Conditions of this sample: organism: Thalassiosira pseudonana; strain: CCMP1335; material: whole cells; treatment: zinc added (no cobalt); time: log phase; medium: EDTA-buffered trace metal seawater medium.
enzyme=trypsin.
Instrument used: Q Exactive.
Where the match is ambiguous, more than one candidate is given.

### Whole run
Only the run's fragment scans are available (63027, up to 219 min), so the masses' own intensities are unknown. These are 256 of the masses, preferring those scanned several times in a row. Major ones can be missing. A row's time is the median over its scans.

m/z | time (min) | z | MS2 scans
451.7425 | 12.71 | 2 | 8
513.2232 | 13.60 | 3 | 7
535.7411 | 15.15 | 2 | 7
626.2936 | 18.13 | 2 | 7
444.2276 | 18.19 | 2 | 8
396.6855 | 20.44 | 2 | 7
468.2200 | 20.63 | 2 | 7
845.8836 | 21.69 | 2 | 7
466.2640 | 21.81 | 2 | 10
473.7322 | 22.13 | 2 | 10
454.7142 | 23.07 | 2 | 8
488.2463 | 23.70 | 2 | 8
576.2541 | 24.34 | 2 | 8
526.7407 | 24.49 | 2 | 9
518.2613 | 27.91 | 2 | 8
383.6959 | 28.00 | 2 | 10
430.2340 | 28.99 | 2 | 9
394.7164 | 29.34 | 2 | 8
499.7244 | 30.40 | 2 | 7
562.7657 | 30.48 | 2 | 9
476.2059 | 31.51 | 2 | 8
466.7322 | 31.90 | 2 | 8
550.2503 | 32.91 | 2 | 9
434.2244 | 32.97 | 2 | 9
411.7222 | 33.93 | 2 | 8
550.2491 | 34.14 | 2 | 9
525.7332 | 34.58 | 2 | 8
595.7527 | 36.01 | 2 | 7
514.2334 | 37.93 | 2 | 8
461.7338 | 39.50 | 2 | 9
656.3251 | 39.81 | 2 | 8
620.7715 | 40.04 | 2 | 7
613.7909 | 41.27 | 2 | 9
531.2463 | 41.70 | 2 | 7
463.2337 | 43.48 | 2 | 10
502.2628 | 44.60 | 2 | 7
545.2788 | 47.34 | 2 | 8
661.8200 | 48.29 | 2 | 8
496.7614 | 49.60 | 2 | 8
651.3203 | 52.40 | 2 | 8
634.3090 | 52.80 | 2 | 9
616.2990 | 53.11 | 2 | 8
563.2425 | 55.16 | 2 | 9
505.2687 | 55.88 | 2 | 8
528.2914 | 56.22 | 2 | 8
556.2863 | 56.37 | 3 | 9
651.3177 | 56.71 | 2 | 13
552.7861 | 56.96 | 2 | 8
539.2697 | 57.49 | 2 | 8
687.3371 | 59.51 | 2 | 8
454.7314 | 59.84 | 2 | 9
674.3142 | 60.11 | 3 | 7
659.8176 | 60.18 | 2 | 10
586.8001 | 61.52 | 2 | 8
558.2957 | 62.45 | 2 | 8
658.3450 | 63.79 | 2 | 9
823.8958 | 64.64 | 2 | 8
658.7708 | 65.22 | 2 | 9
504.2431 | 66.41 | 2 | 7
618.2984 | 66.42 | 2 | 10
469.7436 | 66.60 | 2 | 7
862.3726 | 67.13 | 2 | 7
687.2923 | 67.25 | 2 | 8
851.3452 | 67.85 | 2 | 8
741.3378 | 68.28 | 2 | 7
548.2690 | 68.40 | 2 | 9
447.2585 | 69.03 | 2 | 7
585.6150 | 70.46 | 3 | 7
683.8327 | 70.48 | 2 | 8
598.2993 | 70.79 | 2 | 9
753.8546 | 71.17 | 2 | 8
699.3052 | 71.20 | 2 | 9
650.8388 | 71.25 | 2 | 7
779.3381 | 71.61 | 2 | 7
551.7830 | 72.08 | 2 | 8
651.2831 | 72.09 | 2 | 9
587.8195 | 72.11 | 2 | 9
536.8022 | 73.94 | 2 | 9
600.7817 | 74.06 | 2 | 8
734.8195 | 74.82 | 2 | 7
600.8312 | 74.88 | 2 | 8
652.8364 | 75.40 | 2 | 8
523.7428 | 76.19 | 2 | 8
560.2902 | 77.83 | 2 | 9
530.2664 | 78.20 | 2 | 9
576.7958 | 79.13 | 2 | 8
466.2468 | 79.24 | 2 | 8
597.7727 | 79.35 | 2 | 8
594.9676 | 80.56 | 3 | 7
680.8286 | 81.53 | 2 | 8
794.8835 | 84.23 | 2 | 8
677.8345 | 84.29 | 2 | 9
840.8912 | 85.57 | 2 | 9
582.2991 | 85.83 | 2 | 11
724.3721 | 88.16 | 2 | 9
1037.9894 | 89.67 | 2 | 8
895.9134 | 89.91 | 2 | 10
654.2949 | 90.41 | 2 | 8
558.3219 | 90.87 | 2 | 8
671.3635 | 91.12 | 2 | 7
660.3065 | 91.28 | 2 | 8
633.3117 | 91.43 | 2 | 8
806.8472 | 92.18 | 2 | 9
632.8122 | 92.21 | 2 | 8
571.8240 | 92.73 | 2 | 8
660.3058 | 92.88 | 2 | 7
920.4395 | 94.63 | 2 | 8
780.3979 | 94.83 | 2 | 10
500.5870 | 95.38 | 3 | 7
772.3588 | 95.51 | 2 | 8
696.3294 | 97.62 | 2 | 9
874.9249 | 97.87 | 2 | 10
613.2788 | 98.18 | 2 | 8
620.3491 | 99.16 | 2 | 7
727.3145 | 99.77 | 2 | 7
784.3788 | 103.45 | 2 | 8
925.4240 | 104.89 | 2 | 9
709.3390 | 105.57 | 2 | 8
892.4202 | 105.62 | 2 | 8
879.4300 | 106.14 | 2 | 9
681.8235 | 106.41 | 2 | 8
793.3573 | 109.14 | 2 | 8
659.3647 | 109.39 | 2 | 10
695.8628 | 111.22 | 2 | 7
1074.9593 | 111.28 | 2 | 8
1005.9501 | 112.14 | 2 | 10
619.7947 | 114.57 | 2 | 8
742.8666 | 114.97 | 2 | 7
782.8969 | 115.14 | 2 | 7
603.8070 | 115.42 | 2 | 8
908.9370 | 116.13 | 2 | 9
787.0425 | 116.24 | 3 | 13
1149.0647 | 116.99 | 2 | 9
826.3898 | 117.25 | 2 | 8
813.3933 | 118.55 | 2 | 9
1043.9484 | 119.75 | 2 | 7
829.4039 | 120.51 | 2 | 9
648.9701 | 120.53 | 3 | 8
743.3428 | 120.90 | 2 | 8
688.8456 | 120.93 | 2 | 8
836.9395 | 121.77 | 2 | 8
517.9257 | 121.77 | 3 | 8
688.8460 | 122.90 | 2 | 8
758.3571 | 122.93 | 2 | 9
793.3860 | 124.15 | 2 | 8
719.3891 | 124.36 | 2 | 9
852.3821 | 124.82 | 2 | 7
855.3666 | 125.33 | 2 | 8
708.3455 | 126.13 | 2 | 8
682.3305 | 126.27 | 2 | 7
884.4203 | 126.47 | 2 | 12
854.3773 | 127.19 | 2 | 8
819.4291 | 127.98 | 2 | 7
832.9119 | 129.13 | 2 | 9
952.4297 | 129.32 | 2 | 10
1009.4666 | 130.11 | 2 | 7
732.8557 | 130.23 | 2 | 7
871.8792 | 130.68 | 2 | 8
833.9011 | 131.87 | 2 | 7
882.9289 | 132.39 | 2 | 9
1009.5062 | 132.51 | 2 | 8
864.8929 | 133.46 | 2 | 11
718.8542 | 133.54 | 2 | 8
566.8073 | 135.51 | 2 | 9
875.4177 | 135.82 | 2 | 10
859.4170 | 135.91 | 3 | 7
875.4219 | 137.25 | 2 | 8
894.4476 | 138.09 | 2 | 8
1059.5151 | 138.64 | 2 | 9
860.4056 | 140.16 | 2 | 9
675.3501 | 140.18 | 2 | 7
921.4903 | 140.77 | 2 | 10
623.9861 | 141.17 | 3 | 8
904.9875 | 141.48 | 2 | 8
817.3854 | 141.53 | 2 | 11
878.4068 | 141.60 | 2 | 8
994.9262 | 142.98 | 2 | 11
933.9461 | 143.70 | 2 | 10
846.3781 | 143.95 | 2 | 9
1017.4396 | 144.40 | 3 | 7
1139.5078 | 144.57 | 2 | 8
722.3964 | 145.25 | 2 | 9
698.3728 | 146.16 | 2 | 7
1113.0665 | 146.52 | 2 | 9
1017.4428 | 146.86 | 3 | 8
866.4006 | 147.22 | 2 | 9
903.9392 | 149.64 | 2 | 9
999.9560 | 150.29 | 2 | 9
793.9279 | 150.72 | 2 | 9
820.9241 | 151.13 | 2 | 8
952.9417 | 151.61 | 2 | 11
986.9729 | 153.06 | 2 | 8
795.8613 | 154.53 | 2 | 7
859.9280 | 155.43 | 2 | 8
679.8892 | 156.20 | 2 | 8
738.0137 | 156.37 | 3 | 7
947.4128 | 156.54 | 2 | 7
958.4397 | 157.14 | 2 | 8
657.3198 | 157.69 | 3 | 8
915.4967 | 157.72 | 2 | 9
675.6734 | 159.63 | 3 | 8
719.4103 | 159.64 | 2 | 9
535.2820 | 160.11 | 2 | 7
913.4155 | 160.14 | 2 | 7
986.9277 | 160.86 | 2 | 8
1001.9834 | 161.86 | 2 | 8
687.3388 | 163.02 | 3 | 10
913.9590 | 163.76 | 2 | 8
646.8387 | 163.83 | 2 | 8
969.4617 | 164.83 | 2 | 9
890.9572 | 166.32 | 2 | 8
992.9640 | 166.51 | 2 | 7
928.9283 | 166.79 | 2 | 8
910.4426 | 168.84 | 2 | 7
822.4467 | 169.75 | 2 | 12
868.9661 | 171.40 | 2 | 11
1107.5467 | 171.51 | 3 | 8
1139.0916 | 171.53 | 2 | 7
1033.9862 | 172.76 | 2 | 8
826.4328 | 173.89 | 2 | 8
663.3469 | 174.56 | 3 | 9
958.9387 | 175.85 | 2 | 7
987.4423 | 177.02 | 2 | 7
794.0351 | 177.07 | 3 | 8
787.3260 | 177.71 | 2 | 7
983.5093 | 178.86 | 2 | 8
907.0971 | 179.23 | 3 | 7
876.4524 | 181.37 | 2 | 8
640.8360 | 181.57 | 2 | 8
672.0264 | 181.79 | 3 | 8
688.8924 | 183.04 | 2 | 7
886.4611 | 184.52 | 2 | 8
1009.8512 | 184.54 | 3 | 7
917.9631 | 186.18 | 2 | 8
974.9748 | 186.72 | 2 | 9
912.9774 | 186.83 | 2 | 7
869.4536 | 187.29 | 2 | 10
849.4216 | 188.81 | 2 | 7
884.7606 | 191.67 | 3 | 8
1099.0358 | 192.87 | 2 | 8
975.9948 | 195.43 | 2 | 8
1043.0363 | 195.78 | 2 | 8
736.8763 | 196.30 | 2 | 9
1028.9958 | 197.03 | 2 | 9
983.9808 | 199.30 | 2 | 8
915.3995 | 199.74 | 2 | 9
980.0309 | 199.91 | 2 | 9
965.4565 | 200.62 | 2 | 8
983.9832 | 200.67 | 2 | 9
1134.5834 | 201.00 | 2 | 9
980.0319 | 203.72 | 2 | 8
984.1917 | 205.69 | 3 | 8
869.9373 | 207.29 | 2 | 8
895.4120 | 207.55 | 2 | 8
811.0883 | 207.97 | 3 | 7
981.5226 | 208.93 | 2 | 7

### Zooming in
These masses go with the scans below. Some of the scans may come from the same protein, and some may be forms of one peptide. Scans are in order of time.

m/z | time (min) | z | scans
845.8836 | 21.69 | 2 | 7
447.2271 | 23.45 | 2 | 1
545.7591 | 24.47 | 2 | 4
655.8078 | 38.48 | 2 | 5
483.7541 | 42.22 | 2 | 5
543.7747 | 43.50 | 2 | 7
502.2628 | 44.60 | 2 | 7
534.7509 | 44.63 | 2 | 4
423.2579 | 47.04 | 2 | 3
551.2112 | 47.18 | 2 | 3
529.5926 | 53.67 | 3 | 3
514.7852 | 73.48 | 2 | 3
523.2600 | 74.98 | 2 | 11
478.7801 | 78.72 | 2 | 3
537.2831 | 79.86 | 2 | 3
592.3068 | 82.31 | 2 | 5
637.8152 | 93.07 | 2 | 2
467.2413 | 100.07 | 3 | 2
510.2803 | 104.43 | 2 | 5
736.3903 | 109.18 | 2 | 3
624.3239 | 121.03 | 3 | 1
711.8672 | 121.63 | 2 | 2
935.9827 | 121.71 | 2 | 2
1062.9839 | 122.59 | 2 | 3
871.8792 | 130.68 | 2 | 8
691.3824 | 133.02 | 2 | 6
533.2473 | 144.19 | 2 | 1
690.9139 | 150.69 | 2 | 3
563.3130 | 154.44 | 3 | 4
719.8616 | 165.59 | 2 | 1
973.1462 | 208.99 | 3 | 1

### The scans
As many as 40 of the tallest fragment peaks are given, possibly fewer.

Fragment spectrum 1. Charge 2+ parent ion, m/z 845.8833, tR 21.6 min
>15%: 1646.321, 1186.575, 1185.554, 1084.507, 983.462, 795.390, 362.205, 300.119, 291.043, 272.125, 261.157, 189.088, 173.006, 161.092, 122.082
Annotated peaks: 261.157 y3 +GGK; 362.205 y4 +T; 795.390 y9; 983.462 y11 +ST; 1084.507 y12 +T; 1185.554 y13 +T; 189.088 b2 +TS; 272.125 b3-H2O; 161.092 a2
First choice: TSTSETTSTSSSTATGGK
ID confidence: 90%
Alternative assignments: n/a
Source protein: Proteasome activator PA28 C-terminal domain-containing protein (THAPSDRAFT_8968, B8CA04, Thalassiosira pseudonana)

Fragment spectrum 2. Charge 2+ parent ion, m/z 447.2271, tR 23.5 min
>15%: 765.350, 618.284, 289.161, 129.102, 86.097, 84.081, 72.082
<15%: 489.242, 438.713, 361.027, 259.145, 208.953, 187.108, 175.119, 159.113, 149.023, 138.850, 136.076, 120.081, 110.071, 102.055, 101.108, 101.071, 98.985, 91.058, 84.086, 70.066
Annotated peaks: 175.119 y1 +R; 289.161 y2 +N; 489.242 y4 +AE; 618.284 y5 +E; 765.350 y6 +F; 259.145 b2-NH3; 101.108 a1; 438.713 precursor-NH3^2; 84.081 imm(K-NH3); 102.055 imm(E); 120.081 imm(F)
First choice: KFEAENR
ID confidence: 99%
Alternative assignments: n/a
Source protein: fructose-bisphosphate aldolase (THAPSDRAFT_270288, B8C631, Thalassiosira pseudonana)

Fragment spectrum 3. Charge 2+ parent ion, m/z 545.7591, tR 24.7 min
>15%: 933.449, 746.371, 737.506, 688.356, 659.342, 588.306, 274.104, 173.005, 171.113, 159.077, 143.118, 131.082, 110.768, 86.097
Annotated peaks: 588.306 y5; 659.342 y6 +A; 746.371 y7 +S; 159.077 b2 +SA; 274.104 b3 +D; 131.082 a2
First choice: SADASAEGVQR
ID confidence: 99%
Alternative assignments: n/a
Source protein: Heat shock protein HslVU, ATPase (THAPSDRAFT_20993, B8BRY4, Thalassiosira pseudonana)

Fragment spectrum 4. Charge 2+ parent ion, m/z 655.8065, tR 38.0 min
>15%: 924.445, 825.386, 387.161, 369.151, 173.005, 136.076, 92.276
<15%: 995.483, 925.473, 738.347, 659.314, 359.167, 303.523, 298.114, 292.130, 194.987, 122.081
Annotated peaks: 738.347 y6; 825.386 y7 +S; 924.445 y8 +V; 995.483 y9 +A; 387.161 b6; 298.114 b5-H2O; 369.151 b6-H2O; 359.167 a6; 136.076 imm(Y)
First choice: SGGGGAVSTYNNAR
ID confidence: 90%
Alternative assignments: n/a
Source protein: Chromatin target of PRMT1 protein C-terminal domain-containing protein (THAPSDRAFT_1981, B8BSG9, Thalassiosira pseudonana)

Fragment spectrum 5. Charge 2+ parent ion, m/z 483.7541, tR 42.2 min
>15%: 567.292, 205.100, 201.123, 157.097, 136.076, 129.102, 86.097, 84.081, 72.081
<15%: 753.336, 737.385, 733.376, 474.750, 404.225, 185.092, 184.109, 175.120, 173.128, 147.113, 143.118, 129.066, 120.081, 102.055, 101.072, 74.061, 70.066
Annotated peaks: 175.120 y1 +R; 404.225 y4 +AAS; 567.292 y5 +Y; 737.385 y7 +GI; 101.072 a1; 474.750 precursor-H2O^2; 74.061 imm(T); 86.097 imm(L/I); 136.076 imm(Y)
First choice: QTGIYAASR
ID confidence: 98%
Alternative assignments: n/a
Source protein: Uncharacterized protein (THAPSDRAFT_24220, B8C9P5, Thalassiosira pseudonana)

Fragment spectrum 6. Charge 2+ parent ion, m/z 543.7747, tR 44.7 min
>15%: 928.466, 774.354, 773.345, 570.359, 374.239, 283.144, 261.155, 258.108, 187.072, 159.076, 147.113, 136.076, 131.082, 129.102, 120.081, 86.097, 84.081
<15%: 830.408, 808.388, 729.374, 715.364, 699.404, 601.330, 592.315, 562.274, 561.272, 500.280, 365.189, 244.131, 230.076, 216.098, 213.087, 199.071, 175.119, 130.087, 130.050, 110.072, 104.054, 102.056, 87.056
Annotated peaks: 147.113 y1 +K; 261.155 y2 +N; 374.239 y3 +L; 570.359 y5 +PV; 699.404 y6 +E; 928.466 y9 +GGD; 159.076 b2 +SA; 216.098 b3 +G; 129.102 y1-H2O; 130.087 y1-NH3; 244.131 y2-NH3; 808.388 b9-H2O; 131.082 a2; 230.076 internal GGD; 84.081 imm(K-NH3); 86.097 imm(L/I); 87.056 imm(N); 102.056 imm(E)
First choice: SAGGDEPVLNK
ID confidence: 99%
Alternative assignments: n/a
Source protein: dihydroxy-acid dehydratase (DAD1, B8C011, Thalassiosira pseudonana)

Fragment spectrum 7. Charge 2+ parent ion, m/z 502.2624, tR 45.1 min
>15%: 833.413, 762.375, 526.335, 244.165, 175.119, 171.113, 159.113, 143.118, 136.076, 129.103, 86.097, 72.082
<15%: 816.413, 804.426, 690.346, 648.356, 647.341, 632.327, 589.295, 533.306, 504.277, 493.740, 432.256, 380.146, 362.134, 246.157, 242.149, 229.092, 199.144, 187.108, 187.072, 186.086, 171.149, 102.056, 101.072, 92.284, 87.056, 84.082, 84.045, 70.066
Annotated peaks: 175.119 y1 +R; 246.157 y2 +A; 432.256 y4 +SV; 533.306 y5 +T; 762.375 y7 +DN; 833.413 y8 +A; 171.113 b2 +GL; 242.149 b3 +A; 143.118 a2; 159.113 internal SV-CO; 187.072 internal AD; 187.108 internal SV; 72.082 imm(V); 86.097 imm(L/I); 87.056 imm(N)
First choice: GLADNTSVAR
ID confidence: 99%
Alternative assignments: n/a
Source protein: Probable threonine--tRNA ligase, cytoplasmic (THAPSDRAFT_22770, B8C316, Thalassiosira pseudonana)

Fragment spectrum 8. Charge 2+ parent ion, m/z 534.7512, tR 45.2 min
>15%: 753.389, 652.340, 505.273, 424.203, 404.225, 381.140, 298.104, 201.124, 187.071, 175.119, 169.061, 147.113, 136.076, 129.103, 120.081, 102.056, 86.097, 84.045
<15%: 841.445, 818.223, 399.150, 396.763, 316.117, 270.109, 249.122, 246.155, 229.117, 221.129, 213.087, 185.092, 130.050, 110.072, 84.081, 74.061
Annotated peaks: 175.119 y1 +R; 246.155 y2 +A; 404.225 y4 +GT; 505.273 y5 +T; 652.340 y6 +F; 753.389 y7 +T; 187.071 b2 +EG; 316.117 b3 +E; 169.061 b2-H2O; 298.104 b3-H2O; 399.150 b4-H2O; 102.056 a1; 221.129 internal TF-CO; 249.122 internal TF; 74.061 imm(T); 84.045 imm(E-H2O); 120.081 imm(F)
First choice: EGETFTGTAR
ID confidence: 99%
Alternative assignments: n/a
Source protein: dihydroxy-acid dehydratase (DAD1, B8C011, Thalassiosira pseudonana)

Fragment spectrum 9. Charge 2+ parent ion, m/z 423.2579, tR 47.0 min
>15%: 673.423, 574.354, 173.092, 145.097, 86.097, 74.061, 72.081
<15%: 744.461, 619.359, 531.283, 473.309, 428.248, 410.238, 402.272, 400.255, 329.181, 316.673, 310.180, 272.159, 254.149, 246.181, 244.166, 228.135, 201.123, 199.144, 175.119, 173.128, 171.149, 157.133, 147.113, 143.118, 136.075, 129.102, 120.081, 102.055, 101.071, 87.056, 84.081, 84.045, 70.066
Annotated peaks: 147.113 y1 +K; 246.181 y2 +V; 402.272 y4 +GV; 473.309 y5 +A; 574.354 y6 +T; 673.423 y7 +V; 744.461 y8 +A; 173.092 b2 +TA; 272.159 b3 +V; 129.102 y1-H2O; 254.149 b3-H2O; 74.061 a1; 145.097 a2; 244.166 a3; 171.149 internal VV-CO; 173.128 internal VT-CO; 199.144 internal VV; 201.123 internal VT; 228.135 internal AGV; 329.181 internal VTAG; 72.081 imm(V); 84.081 imm(K-NH3)
First choice: TAVTAGVVK
ID confidence: 99%
Alternative assignments: n/a
Source protein: fructose-bisphosphate aldolase (THAPSDRAFT_270288, B8C631, Thalassiosira pseudonana)

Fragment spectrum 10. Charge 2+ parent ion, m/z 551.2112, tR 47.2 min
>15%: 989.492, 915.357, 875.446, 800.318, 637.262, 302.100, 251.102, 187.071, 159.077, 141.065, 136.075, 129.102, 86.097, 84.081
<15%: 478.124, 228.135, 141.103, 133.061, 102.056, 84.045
Annotated peaks: 637.262 y5; 800.318 y6 +Y; 915.357 y7 +D; 187.071 b2 +GE; 302.100 b3 +D; 159.077 a2; 84.045 imm(E-H2O); 102.056 imm(E); 136.075 imm(Y)
First choice: GEDYDESMR
ID confidence: 90%
Alternative assignments: n/a
Source protein: Aminoglycoside phosphotransferase domain-containing protein (THAPSDRAFT_25837, B8CG92, Thalassiosira pseudonana)

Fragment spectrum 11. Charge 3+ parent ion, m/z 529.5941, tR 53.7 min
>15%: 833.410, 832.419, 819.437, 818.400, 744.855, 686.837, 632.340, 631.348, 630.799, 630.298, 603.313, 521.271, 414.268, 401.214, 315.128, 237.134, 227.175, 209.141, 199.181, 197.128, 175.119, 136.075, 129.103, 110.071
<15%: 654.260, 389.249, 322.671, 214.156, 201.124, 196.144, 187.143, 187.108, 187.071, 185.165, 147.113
Annotated peaks: -
First choice: not identified

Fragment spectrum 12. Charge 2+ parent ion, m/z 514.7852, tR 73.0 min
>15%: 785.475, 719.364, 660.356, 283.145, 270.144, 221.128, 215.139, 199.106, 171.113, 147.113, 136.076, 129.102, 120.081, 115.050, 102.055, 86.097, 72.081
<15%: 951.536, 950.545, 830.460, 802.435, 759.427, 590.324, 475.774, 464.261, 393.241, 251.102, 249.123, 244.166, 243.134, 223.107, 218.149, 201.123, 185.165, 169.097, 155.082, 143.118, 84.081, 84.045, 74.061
Annotated peaks: 147.113 y1 +K; 218.149 y2 +A; 660.356 y6; 759.427 y7 +V; 830.460 y8 +A; 464.261 y9^2 +P; 199.106 b2 +TP; 270.144 b3 +A; 129.102 y1-H2O; 201.123 y2-NH3; 74.061 a1; 171.113 a2; 169.097 internal PA; 215.139 internal EL-CO; 243.134 internal EL; 72.081 imm(V); 84.045 imm(E-H2O); 84.081 imm(K-NH3); 86.097 imm(L/I); 102.055 imm(E)
First choice: TPAVAELEAK
ID confidence: 99%
Alternative assignments: n/a
Source protein: dihydroxy-acid dehydratase (DAD1, B8C011, Thalassiosira pseudonana)

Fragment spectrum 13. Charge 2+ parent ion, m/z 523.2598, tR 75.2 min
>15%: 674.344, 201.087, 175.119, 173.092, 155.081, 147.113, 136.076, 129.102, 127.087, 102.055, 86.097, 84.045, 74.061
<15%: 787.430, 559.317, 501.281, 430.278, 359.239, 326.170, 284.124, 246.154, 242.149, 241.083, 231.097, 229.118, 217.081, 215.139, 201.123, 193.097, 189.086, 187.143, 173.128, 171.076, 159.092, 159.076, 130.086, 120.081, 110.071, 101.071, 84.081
Annotated peaks: 175.119 y1 +R; 246.154 y2 +A; 359.239 y3 +L; 430.278 y4 +A; 559.317 y5 +E; 674.344 y6 +D; 787.430 y7 +I; 241.083 b2-H2O; 102.055 a1; 231.097 a2; 84.045 imm(E-H2O); 86.097 imm(L/I)
First choice: EEIDEALAR
ID confidence: 99%
Alternative assignments: n/a
Source protein: acetylornithine transaminase (THAPSDRAFT_270136, B8CGH5, Thalassiosira pseudonana)

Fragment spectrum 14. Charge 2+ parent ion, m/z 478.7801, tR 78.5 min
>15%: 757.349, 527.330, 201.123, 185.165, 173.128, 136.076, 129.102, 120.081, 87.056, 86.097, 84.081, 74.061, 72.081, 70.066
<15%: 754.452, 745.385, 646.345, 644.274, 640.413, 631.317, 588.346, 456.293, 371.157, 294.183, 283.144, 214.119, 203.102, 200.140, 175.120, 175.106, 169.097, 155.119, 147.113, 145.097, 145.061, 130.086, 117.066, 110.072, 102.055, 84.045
Annotated peaks: 175.120 y1 +R; 456.293 y4 +ALP; 527.330 y5 +A; 640.413 y6 +L; 754.452 y7 +N; 203.102 b2 +TT; 74.061 a1; 175.106 a2; 70.066 imm(P); 86.097 imm(L/I); 87.056 imm(N)
First choice: TTNLAALPR
ID confidence: 99%
Alternative assignments: n/a
Source protein: Uncharacterized protein (THAPSDRAFT_4516, B8BZH8, Thalassiosira pseudonana)

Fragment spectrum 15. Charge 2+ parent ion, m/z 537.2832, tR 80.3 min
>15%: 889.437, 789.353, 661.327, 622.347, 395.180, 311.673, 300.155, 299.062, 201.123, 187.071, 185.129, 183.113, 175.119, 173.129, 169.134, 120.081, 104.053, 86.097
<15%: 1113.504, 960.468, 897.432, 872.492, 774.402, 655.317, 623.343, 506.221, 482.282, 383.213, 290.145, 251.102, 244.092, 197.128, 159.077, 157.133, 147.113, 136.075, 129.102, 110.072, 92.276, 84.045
Annotated peaks: 175.119 y1 +R; 290.145 y2 +D; 661.327 y6; 774.402 y7 +I; 889.437 y8 +D; 960.468 y9 +A; 185.129 b2 +IA; 300.155 b3 +D; 157.133 a2; 86.097 imm(L/I)
First choice: IADISNLGDR
ID confidence: 99%
Alternative assignments: n/a
Source protein: Cytosol aminopeptidase domain-containing protein (THAPSDRAFT_29314, B8C861, Thalassiosira pseudonana)

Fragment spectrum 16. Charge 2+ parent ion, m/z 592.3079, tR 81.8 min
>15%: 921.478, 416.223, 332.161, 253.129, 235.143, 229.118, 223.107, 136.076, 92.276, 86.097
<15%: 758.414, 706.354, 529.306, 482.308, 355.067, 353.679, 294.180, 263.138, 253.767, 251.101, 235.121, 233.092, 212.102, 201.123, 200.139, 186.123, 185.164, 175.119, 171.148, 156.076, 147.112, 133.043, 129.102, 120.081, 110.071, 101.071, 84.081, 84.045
Annotated peaks: 175.119 y1 +R; 416.223 y4 +PSG; 529.306 y5 +I; 758.414 y8 +GTA; 921.478 y9 +Y; 263.138 b2 +YV; 235.143 a2; 86.097 imm(L/I); 136.076 imm(Y)
First choice: YVYGTAIPSGR
ID confidence: 99%
Alternative assignments: n/a
Source protein: Proteasome subunit alpha type (PSA1, B8C5K1, Thalassiosira pseudonana)

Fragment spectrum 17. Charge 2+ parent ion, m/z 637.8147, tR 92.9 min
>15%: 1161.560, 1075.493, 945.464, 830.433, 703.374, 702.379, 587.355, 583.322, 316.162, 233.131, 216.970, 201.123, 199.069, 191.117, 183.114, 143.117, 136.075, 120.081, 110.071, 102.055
Annotated peaks: 587.355 y5; 702.379 y6 +D; 830.433 y8 +GA; 945.464 y9 +D; 1161.560 y11 +SE; 201.123 b2 +LS; 183.114 b2-H2O; 102.055 imm(E)
First choice: LSEDGADADLLR
ID confidence: 99%
Alternative assignments: n/a
Source protein: Uncharacterized protein (THAPSDRAFT_24220, B8C9P5, Thalassiosira pseudonana)

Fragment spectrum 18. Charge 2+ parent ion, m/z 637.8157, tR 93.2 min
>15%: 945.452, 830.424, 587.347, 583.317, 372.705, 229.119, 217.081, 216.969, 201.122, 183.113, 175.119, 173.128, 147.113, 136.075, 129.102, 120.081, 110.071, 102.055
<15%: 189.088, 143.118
Same precursor as scan 17 and at about the same time. Recurring here: scan 17's b2, y5, y8 and y9.
Annotated peaks: 175.119 y1 +R; 587.347 y5; 830.424 y8 +GAD; 945.452 y9 +D; 201.122 b2 +LS; 183.113 b2-H2O; 173.128 a2; 102.055 imm(E)
First choice: LSEDGADADLLR
ID confidence: 90%
Alternative assignments: n/a
Source protein: Uncharacterized protein (THAPSDRAFT_24220, B8C9P5, Thalassiosira pseudonana)

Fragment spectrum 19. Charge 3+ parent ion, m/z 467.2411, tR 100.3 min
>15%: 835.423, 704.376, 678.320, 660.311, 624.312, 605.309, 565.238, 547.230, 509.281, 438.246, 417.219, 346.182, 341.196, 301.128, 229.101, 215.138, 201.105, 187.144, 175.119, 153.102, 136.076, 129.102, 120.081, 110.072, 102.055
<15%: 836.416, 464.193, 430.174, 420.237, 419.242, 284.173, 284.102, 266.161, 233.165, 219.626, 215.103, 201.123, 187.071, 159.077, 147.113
Annotated peaks: -
First choice: no peptide assigned
Several fragments fit a peptide of similar m/z: YHYTIVDAPGHK (3+, m/z 467.57): 147.113 y1; 284.173 y2; 301.128 b2; 341.196 y3; 438.246 y4; 464.193 b3; 509.281 y5; 565.238 b4; 624.312 y6; 678.320 b5

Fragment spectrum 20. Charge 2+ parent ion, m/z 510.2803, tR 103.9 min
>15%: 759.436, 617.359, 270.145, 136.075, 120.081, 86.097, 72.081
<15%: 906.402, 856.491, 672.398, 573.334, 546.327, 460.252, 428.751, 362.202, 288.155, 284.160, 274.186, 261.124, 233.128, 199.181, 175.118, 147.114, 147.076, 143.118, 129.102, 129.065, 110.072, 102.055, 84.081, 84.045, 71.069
Annotated peaks: 175.118 y1 +R; 274.186 y2 +V; 460.252 y4 +GE; 573.334 y5 +L; 672.398 y6 +V; 759.436 y7 +S; 856.491 y8 +P; 428.751 y8^2; 261.124 b2 +YP; 233.128 a2; 284.160 internal PSV; 72.081 imm(V); 84.045 imm(E-H2O); 86.097 imm(L/I); 102.055 imm(E); 136.075 imm(Y)
First choice: YPSVLGEVR
ID confidence: 99%
Alternative assignments: n/a
Source protein: acetylornithine transaminase (THAPSDRAFT_270136, B8CGH5, Thalassiosira pseudonana)

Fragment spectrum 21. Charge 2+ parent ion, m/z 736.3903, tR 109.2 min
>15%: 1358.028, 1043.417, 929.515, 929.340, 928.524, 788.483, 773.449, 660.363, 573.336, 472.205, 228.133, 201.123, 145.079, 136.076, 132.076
Annotated peaks: 573.336 y5; 660.363 y6 +S; 773.449 y7 +I; 228.133 b2 +LN; 472.205 b4 +ED; 201.123 internal IS
First choice: LNEDNIISPTLSR
ID confidence: 90%
Alternative assignments: n/a
Source protein: Uncharacterized protein (THAPSDRAFT_4516, B8BZH8, Thalassiosira pseudonana)

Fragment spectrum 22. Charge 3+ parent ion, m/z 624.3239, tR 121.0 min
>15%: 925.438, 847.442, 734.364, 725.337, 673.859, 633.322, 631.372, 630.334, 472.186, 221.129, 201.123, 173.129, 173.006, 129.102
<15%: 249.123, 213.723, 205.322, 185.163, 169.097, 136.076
Annotated peaks: 633.322 y6; 734.364 y7 +T; 847.442 y8 +I; 201.123 b2 +VT; 925.438 b9; 129.102 y1-H2O; 173.129 a2; 472.186 internal PC[Carbamidomethyl]DV
First choice: VTPC[Carbamidomethyl]DVPVGVITGDNVTK
ID confidence: 90%
Alternative assignments: n/a
Source protein: fructose-bisphosphate aldolase (THAPSDRAFT_270288, B8C631, Thalassiosira pseudonana)

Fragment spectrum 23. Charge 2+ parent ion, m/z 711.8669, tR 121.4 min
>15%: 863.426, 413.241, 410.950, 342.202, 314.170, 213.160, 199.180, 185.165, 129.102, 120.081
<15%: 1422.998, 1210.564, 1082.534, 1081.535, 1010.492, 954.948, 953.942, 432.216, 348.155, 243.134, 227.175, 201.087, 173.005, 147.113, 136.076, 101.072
Annotated peaks: 147.113 y1 +K; 863.426 y8; 432.216 y8^2; 1010.492 y9 +F; 1081.535 y10 +A; 1210.564 y11 +E; 213.160 b2 +VL; 342.202 b3 +E; 413.241 b4 +A; 129.102 y1-H2O; 185.165 a2; 201.087 internal EA; 243.134 internal LE; 314.170 internal LEA; 348.155 internal EAF; 120.081 imm(F)
First choice: VLEAFPGTAENFK
ID confidence: 90%
Alternative assignments: n/a
Source protein: Peptidase M11 gametolysin domain-containing protein (THAPSDRAFT_25295, B8CEA9, Thalassiosira pseudonana)

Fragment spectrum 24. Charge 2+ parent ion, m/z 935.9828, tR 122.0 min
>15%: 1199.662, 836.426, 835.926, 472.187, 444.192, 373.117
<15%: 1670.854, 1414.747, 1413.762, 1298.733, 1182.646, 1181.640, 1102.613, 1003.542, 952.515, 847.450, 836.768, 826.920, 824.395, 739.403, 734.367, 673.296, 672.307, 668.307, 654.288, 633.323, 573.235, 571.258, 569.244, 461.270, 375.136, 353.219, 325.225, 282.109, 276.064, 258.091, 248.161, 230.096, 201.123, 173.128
The same neutral mass as scan 22, in a different charge state. Shared peaks include that scan's b2, y6, y7 and y8.
Annotated peaks: 248.161 y2 +TK; 461.270 y4 +NV; 633.323 y6 +GD; 734.367 y7 +T; 847.450 y8 +I; 1003.542 y10 +GV; 1102.613 y11 +V; 1199.662 y12 +P; 1298.733 y13 +V; 1413.762 y14 +D; 1670.854 y16 +PC[Carbamidomethyl]; 835.926 y16^2; 201.123 b2 +VT; 573.235 b5 +PC[Carbamidomethyl]D; 672.307 b6 +V; 1181.640 y12-H2O; 1182.646 y12-NH3; 826.920 y16-H2O^2; 654.288 b6-H2O; 173.128 a2; 230.096 internal PC[Carbamidomethyl]-CO; 258.091 internal PC[Carbamidomethyl]; 276.064 internal C[Carbamidomethyl]D; 353.219 internal VPVG; 373.117 internal PC[Carbamidomethyl]D; 375.136 internal C[Carbamidomethyl]DV; 472.187 internal PC[Carbamidomethyl]DV; 668.307 internal PC[Carbamidomethyl]DVPV; 836.426 y16^2 13C
First choice: VTPC[Carbamidomethyl]DVPVGVITGDNVTK
ID confidence: 99%
Alternative assignments: n/a
Source protein: fructose-bisphosphate aldolase (THAPSDRAFT_270288, B8C631, Thalassiosira pseudonana)

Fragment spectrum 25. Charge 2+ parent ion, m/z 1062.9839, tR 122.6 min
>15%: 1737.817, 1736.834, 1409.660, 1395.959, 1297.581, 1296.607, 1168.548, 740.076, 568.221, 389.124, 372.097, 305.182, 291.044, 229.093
Annotated peaks: 305.182 y3 +TGK; 1168.548 y12; 1296.607 y13 +Q; 1409.660 y14 +I; 1736.834 y17 +PVM; 229.093 b2 +NN; 389.124 b3 +C[Carbamidomethyl]; 372.097 b3-NH3; 568.221 b5-NH3
First choice: NNC[Carbamidomethyl]PVMIQASNGGAQFMTGK
ID confidence: 90%
Alternative assignments: n/a
Source protein: fructose-bisphosphate aldolase (THAPSDRAFT_270288, B8C631, Thalassiosira pseudonana)

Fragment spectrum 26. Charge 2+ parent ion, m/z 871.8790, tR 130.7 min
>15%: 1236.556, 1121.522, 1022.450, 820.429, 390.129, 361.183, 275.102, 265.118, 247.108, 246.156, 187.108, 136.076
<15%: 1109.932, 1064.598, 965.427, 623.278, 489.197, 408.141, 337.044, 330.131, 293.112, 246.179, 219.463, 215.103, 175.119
Annotated peaks: 175.119 y1 +R; 246.156 y2 +A; 361.183 y3 +D; 623.278 y5 +FD; 965.427 y8 +DQV; 1022.450 y9 +G; 1121.522 y10 +V; 1236.556 y11 +D; 293.112 b2 +EY; 408.141 b3 +D; 275.102 b2-H2O; 390.129 b3-H2O; 489.197 b4-H2O; 265.118 a2; 187.108 internal DV-CO; 215.103 internal DV; 330.131 internal DVD; 136.076 imm(Y)
First choice: EYDVDVGDQVFDDAR
ID confidence: 99%
Alternative assignments: n/a
Source protein: Uncharacterized protein (THAPSDRAFT_4888, B8C0K9, Thalassiosira pseudonana)

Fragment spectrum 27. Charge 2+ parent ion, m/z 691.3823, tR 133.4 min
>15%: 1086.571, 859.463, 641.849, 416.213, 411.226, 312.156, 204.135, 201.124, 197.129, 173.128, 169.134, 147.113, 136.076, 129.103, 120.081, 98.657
Annotated peaks: 147.113 y1 +K; 204.135 y2 +G; 416.213 y4 +PD; 1086.571 y10; 641.849 y12^2 +PV; 197.129 b2 +VP; 411.226 b4 +VD; 129.103 y1-H2O; 169.134 a2; 173.128 internal VT-CO; 201.124 internal VT; 312.156 internal PVD
First choice: VPVDIEVTLPDGK
ID confidence: 99%
Alternative assignments: n/a
Source protein: Probable threonine--tRNA ligase, cytoplasmic (THAPSDRAFT_22770, B8C316, Thalassiosira pseudonana)

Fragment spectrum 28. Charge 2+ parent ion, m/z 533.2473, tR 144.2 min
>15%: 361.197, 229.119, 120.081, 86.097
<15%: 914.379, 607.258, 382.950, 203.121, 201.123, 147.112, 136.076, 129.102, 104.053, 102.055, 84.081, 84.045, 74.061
Annotated peaks: 361.197 y2 +WR; 607.258 y4 +MD; 229.119 b2 +ID; 201.123 a2; 86.097 imm(L/I); 104.053 imm(M)
First choice: IDMVMDWR
ID confidence: 90%
Alternative assignments: n/a
Source protein: Peptidase M11 gametolysin domain-containing protein (THAPSDRAFT_25295, B8CEA9, Thalassiosira pseudonana)

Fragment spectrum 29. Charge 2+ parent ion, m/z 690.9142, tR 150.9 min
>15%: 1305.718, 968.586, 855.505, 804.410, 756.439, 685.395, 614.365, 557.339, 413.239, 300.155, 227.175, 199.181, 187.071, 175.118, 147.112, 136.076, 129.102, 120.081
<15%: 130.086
Annotated peaks: 175.118 y1 +R; 557.339 y5; 614.365 y6 +G; 685.395 y7 +A; 756.439 y8 +A; 855.505 y9 +V; 968.586 y10 +L; 187.071 b2 +EG; 300.155 b3 +L; 413.239 b4 +L; 199.181 internal LL-CO; 227.175 internal LL
First choice: EGLLLVAAGPSVVR
ID confidence: 99%
Alternative assignments: n/a
Source protein: acetylornithine transaminase (THAPSDRAFT_270136, B8CGH5, Thalassiosira pseudonana)

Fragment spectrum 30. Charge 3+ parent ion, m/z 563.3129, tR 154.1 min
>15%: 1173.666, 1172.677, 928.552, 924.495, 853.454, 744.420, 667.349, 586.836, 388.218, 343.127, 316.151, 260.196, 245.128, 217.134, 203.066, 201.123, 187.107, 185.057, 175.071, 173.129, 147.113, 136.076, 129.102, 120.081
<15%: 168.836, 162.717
Annotated peaks: 147.113 y1 +K; 388.218 y4 +PSG; 744.420 y7 +DLK; 928.552 y9 +LA; 1172.677 y11 +PF; 586.836 y11^2; 201.123 b2 +IS; 316.151 b3 +D; 129.102 y1-H2O; 187.107 y2-NH3; 173.129 a2; 120.081 imm(F)
First choice: ISDVTPFLADLKPSGK
ID confidence: 90%
Alternative assignments: n/a
Source protein: dihydroxy-acid dehydratase (DAD1, B8C011, Thalassiosira pseudonana)

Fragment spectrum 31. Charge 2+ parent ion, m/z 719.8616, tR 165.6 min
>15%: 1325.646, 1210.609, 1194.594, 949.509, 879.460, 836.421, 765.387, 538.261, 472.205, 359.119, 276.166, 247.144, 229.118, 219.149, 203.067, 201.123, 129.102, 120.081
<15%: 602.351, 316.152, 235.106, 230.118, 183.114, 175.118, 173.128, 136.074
Annotated peaks: 175.118 y1 +R; 276.166 y2 +T; 538.261 y4 +FD; 765.387 y6 +NL; 836.421 y7 +A; 949.509 y8 +I; 1210.609 y11 +SSS; 1325.646 y12 +D; 229.118 b2 +ID; 316.152 b3 +S; 472.205 b5-H2O; 201.123 a2; 203.067 internal DS; 120.081 imm(F)
First choice: IDSSSIANLFDTR
ID confidence: 99%
Alternative assignments: n/a
Source protein: acetylornithine transaminase (THAPSDRAFT_270136, B8CGH5, Thalassiosira pseudonana)

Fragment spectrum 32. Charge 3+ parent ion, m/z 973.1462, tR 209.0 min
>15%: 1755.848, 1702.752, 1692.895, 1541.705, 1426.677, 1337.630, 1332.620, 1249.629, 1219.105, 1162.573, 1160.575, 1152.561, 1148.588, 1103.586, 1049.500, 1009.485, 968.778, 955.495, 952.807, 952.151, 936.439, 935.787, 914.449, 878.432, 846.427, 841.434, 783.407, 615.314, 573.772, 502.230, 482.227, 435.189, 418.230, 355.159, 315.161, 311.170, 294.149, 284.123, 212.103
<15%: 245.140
Annotated peaks: 294.149 y2 +M[Oxidation]K; 482.227 y4 +TS; 1009.485 y9; 573.772 y10^2 +H; 1332.620 y12 +DA; 1755.848 y16; 878.432 y16^2; 615.314 b6; 1049.500 b10; 1162.573 b11 +I; 418.230 y4-CH4SO; 846.427 y16-CH4SO^2; 1152.561 b22-NH3^2; 284.123 internal PGE; 311.170 internal PNV; 355.159 internal PGEA; 435.189 internal EAFS; 502.230 internal PGEAF
First choice: IPGEAFSFEAIPNVLDAHDALLDTSM[Oxidation]K
ID confidence: 90%
Alternative assignments: n/a
Source protein: Photosystem I light harvesting protein (lhcA, B8LE61, Thalassiosira pseudonana)

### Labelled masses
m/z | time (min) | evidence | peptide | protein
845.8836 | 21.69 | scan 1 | TSTSETTSTSSSTATGGK | Proteasome activator PA28 C-terminal domain-containing protein (B8CA04)
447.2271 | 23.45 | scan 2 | KFEAENR | fructose-bisphosphate aldolase (B8C631)
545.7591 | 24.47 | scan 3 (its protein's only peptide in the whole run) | SADASAEGVQR | Heat shock protein HslVU, ATPase (B8BRY4) (rests on one peptide)
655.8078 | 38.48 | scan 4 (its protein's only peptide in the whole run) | SGGGGAVSTYNNAR | Chromatin target of PRMT1 protein C-terminal domain-containing protein (B8BSG9) (rests on one peptide)
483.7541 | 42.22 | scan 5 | QTGIYAASR | Uncharacterized protein (B8C9P5)
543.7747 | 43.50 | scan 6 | SAGGDEPVLNK | DAD1
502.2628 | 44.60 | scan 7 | GLADNTSVAR | Probable threonine--tRNA ligase, cytoplasmic (B8C316)
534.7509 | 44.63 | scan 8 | EGETFTGTAR | DAD1
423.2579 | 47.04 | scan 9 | TAVTAGVVK | fructose-bisphosphate aldolase (B8C631)
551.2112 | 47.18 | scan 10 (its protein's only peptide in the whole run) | GEDYDESMR | Aminoglycoside phosphotransferase domain-containing protein (B8CG92) (rests on one peptide)
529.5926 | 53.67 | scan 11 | unknown | -
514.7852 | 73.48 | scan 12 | TPAVAELEAK | DAD1
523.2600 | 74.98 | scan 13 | EEIDEALAR | acetylornithine transaminase (B8CGH5)
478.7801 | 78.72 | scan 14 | TTNLAALPR | Uncharacterized protein (B8BZH8)
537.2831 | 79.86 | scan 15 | IADISNLGDR | Cytosol aminopeptidase domain-containing protein (B8C861)
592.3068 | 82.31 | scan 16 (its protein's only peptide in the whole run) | YVYGTAIPSGR | PSA1 (rests on one peptide)
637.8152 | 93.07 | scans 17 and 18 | LSEDGADADLLR | Uncharacterized protein (B8C9P5)
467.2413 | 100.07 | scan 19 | unknown | -
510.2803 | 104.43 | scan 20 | YPSVLGEVR | acetylornithine transaminase (B8CGH5)
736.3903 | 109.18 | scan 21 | LNEDNIISPTLSR | Uncharacterized protein (B8BZH8)
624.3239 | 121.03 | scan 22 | VTPC[Carbamidomethyl]DVPVGVITGDNVTK | fructose-bisphosphate aldolase (B8C631)
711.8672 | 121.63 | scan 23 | VLEAFPGTAENFK | Peptidase M11 gametolysin domain-containing protein (B8CEA9)
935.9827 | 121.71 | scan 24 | VTPC[Carbamidomethyl]DVPVGVITGDNVTK | fructose-bisphosphate aldolase (B8C631)
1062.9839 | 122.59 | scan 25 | NNC[Carbamidomethyl]PVMIQASNGGAQFMTGK | fructose-bisphosphate aldolase (B8C631)
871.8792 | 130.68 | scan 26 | EYDVDVGDQVFDDAR | Uncharacterized protein (B8C0K9)
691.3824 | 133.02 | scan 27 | VPVDIEVTLPDGK | Probable threonine--tRNA ligase, cytoplasmic (B8C316)
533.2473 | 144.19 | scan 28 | IDMVMDWR | Peptidase M11 gametolysin domain-containing protein (B8CEA9)
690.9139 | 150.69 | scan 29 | EGLLLVAAGPSVVR | acetylornithine transaminase (B8CGH5)
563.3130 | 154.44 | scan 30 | ISDVTPFLADLKPSGK | DAD1
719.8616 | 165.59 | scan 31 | IDSSSIANLFDTR | acetylornithine transaminase (B8CGH5)
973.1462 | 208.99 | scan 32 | IPGEAFSFEAIPNVLDAHDALLDTSM[Oxidation]K | lhcA

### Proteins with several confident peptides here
- Scans 2, 9, 22, 24 and 25: 4 peptides of fructose-bisphosphate aldolase (THAPSDRAFT_270288, B8C631, Thalassiosira pseudonana). These scans cover residues 2-19, 52-71, 274-282 and 299-305 of its 393 residues.
- Scans 5, 17 and 18: 2 peptides of Uncharacterized protein (THAPSDRAFT_24220, B8C9P5, Thalassiosira pseudonana). These scans cover residues 177-185 and 387-398 of its 558 residues.
- Scans 6, 8, 12 and 30: 4 peptides of dihydroxy-acid dehydratase (DAD1, B8C011, Thalassiosira pseudonana). These scans cover residues 37-47, 344-359, 448-457 and 624-633 of its 640 residues.
- Scans 7 and 27: 2 peptides of Probable threonine--tRNA ligase, cytoplasmic (THAPSDRAFT_22770, B8C316, Thalassiosira pseudonana). These scans cover residues 96-108 and 136-145 of its 791 residues.
- Scans 13, 20, 29 and 31: 4 peptides of acetylornithine transaminase (THAPSDRAFT_270136, B8CGH5, Thalassiosira pseudonana). These scans cover residues 60-72, 402-410, 438-451 and 461-469 of its 479 residues.
- Scans 14 and 21: 2 peptides of Uncharacterized protein (THAPSDRAFT_4516, B8BZH8, Thalassiosira pseudonana). These scans cover residues 113-121 and 246-258 of its 321 residues.
- Scans 23 and 28: 2 peptides of Peptidase M11 gametolysin domain-containing protein (THAPSDRAFT_25295, B8CEA9, Thalassiosira pseudonana). These scans cover residues 840-847 and 938-950 of its 968 residues.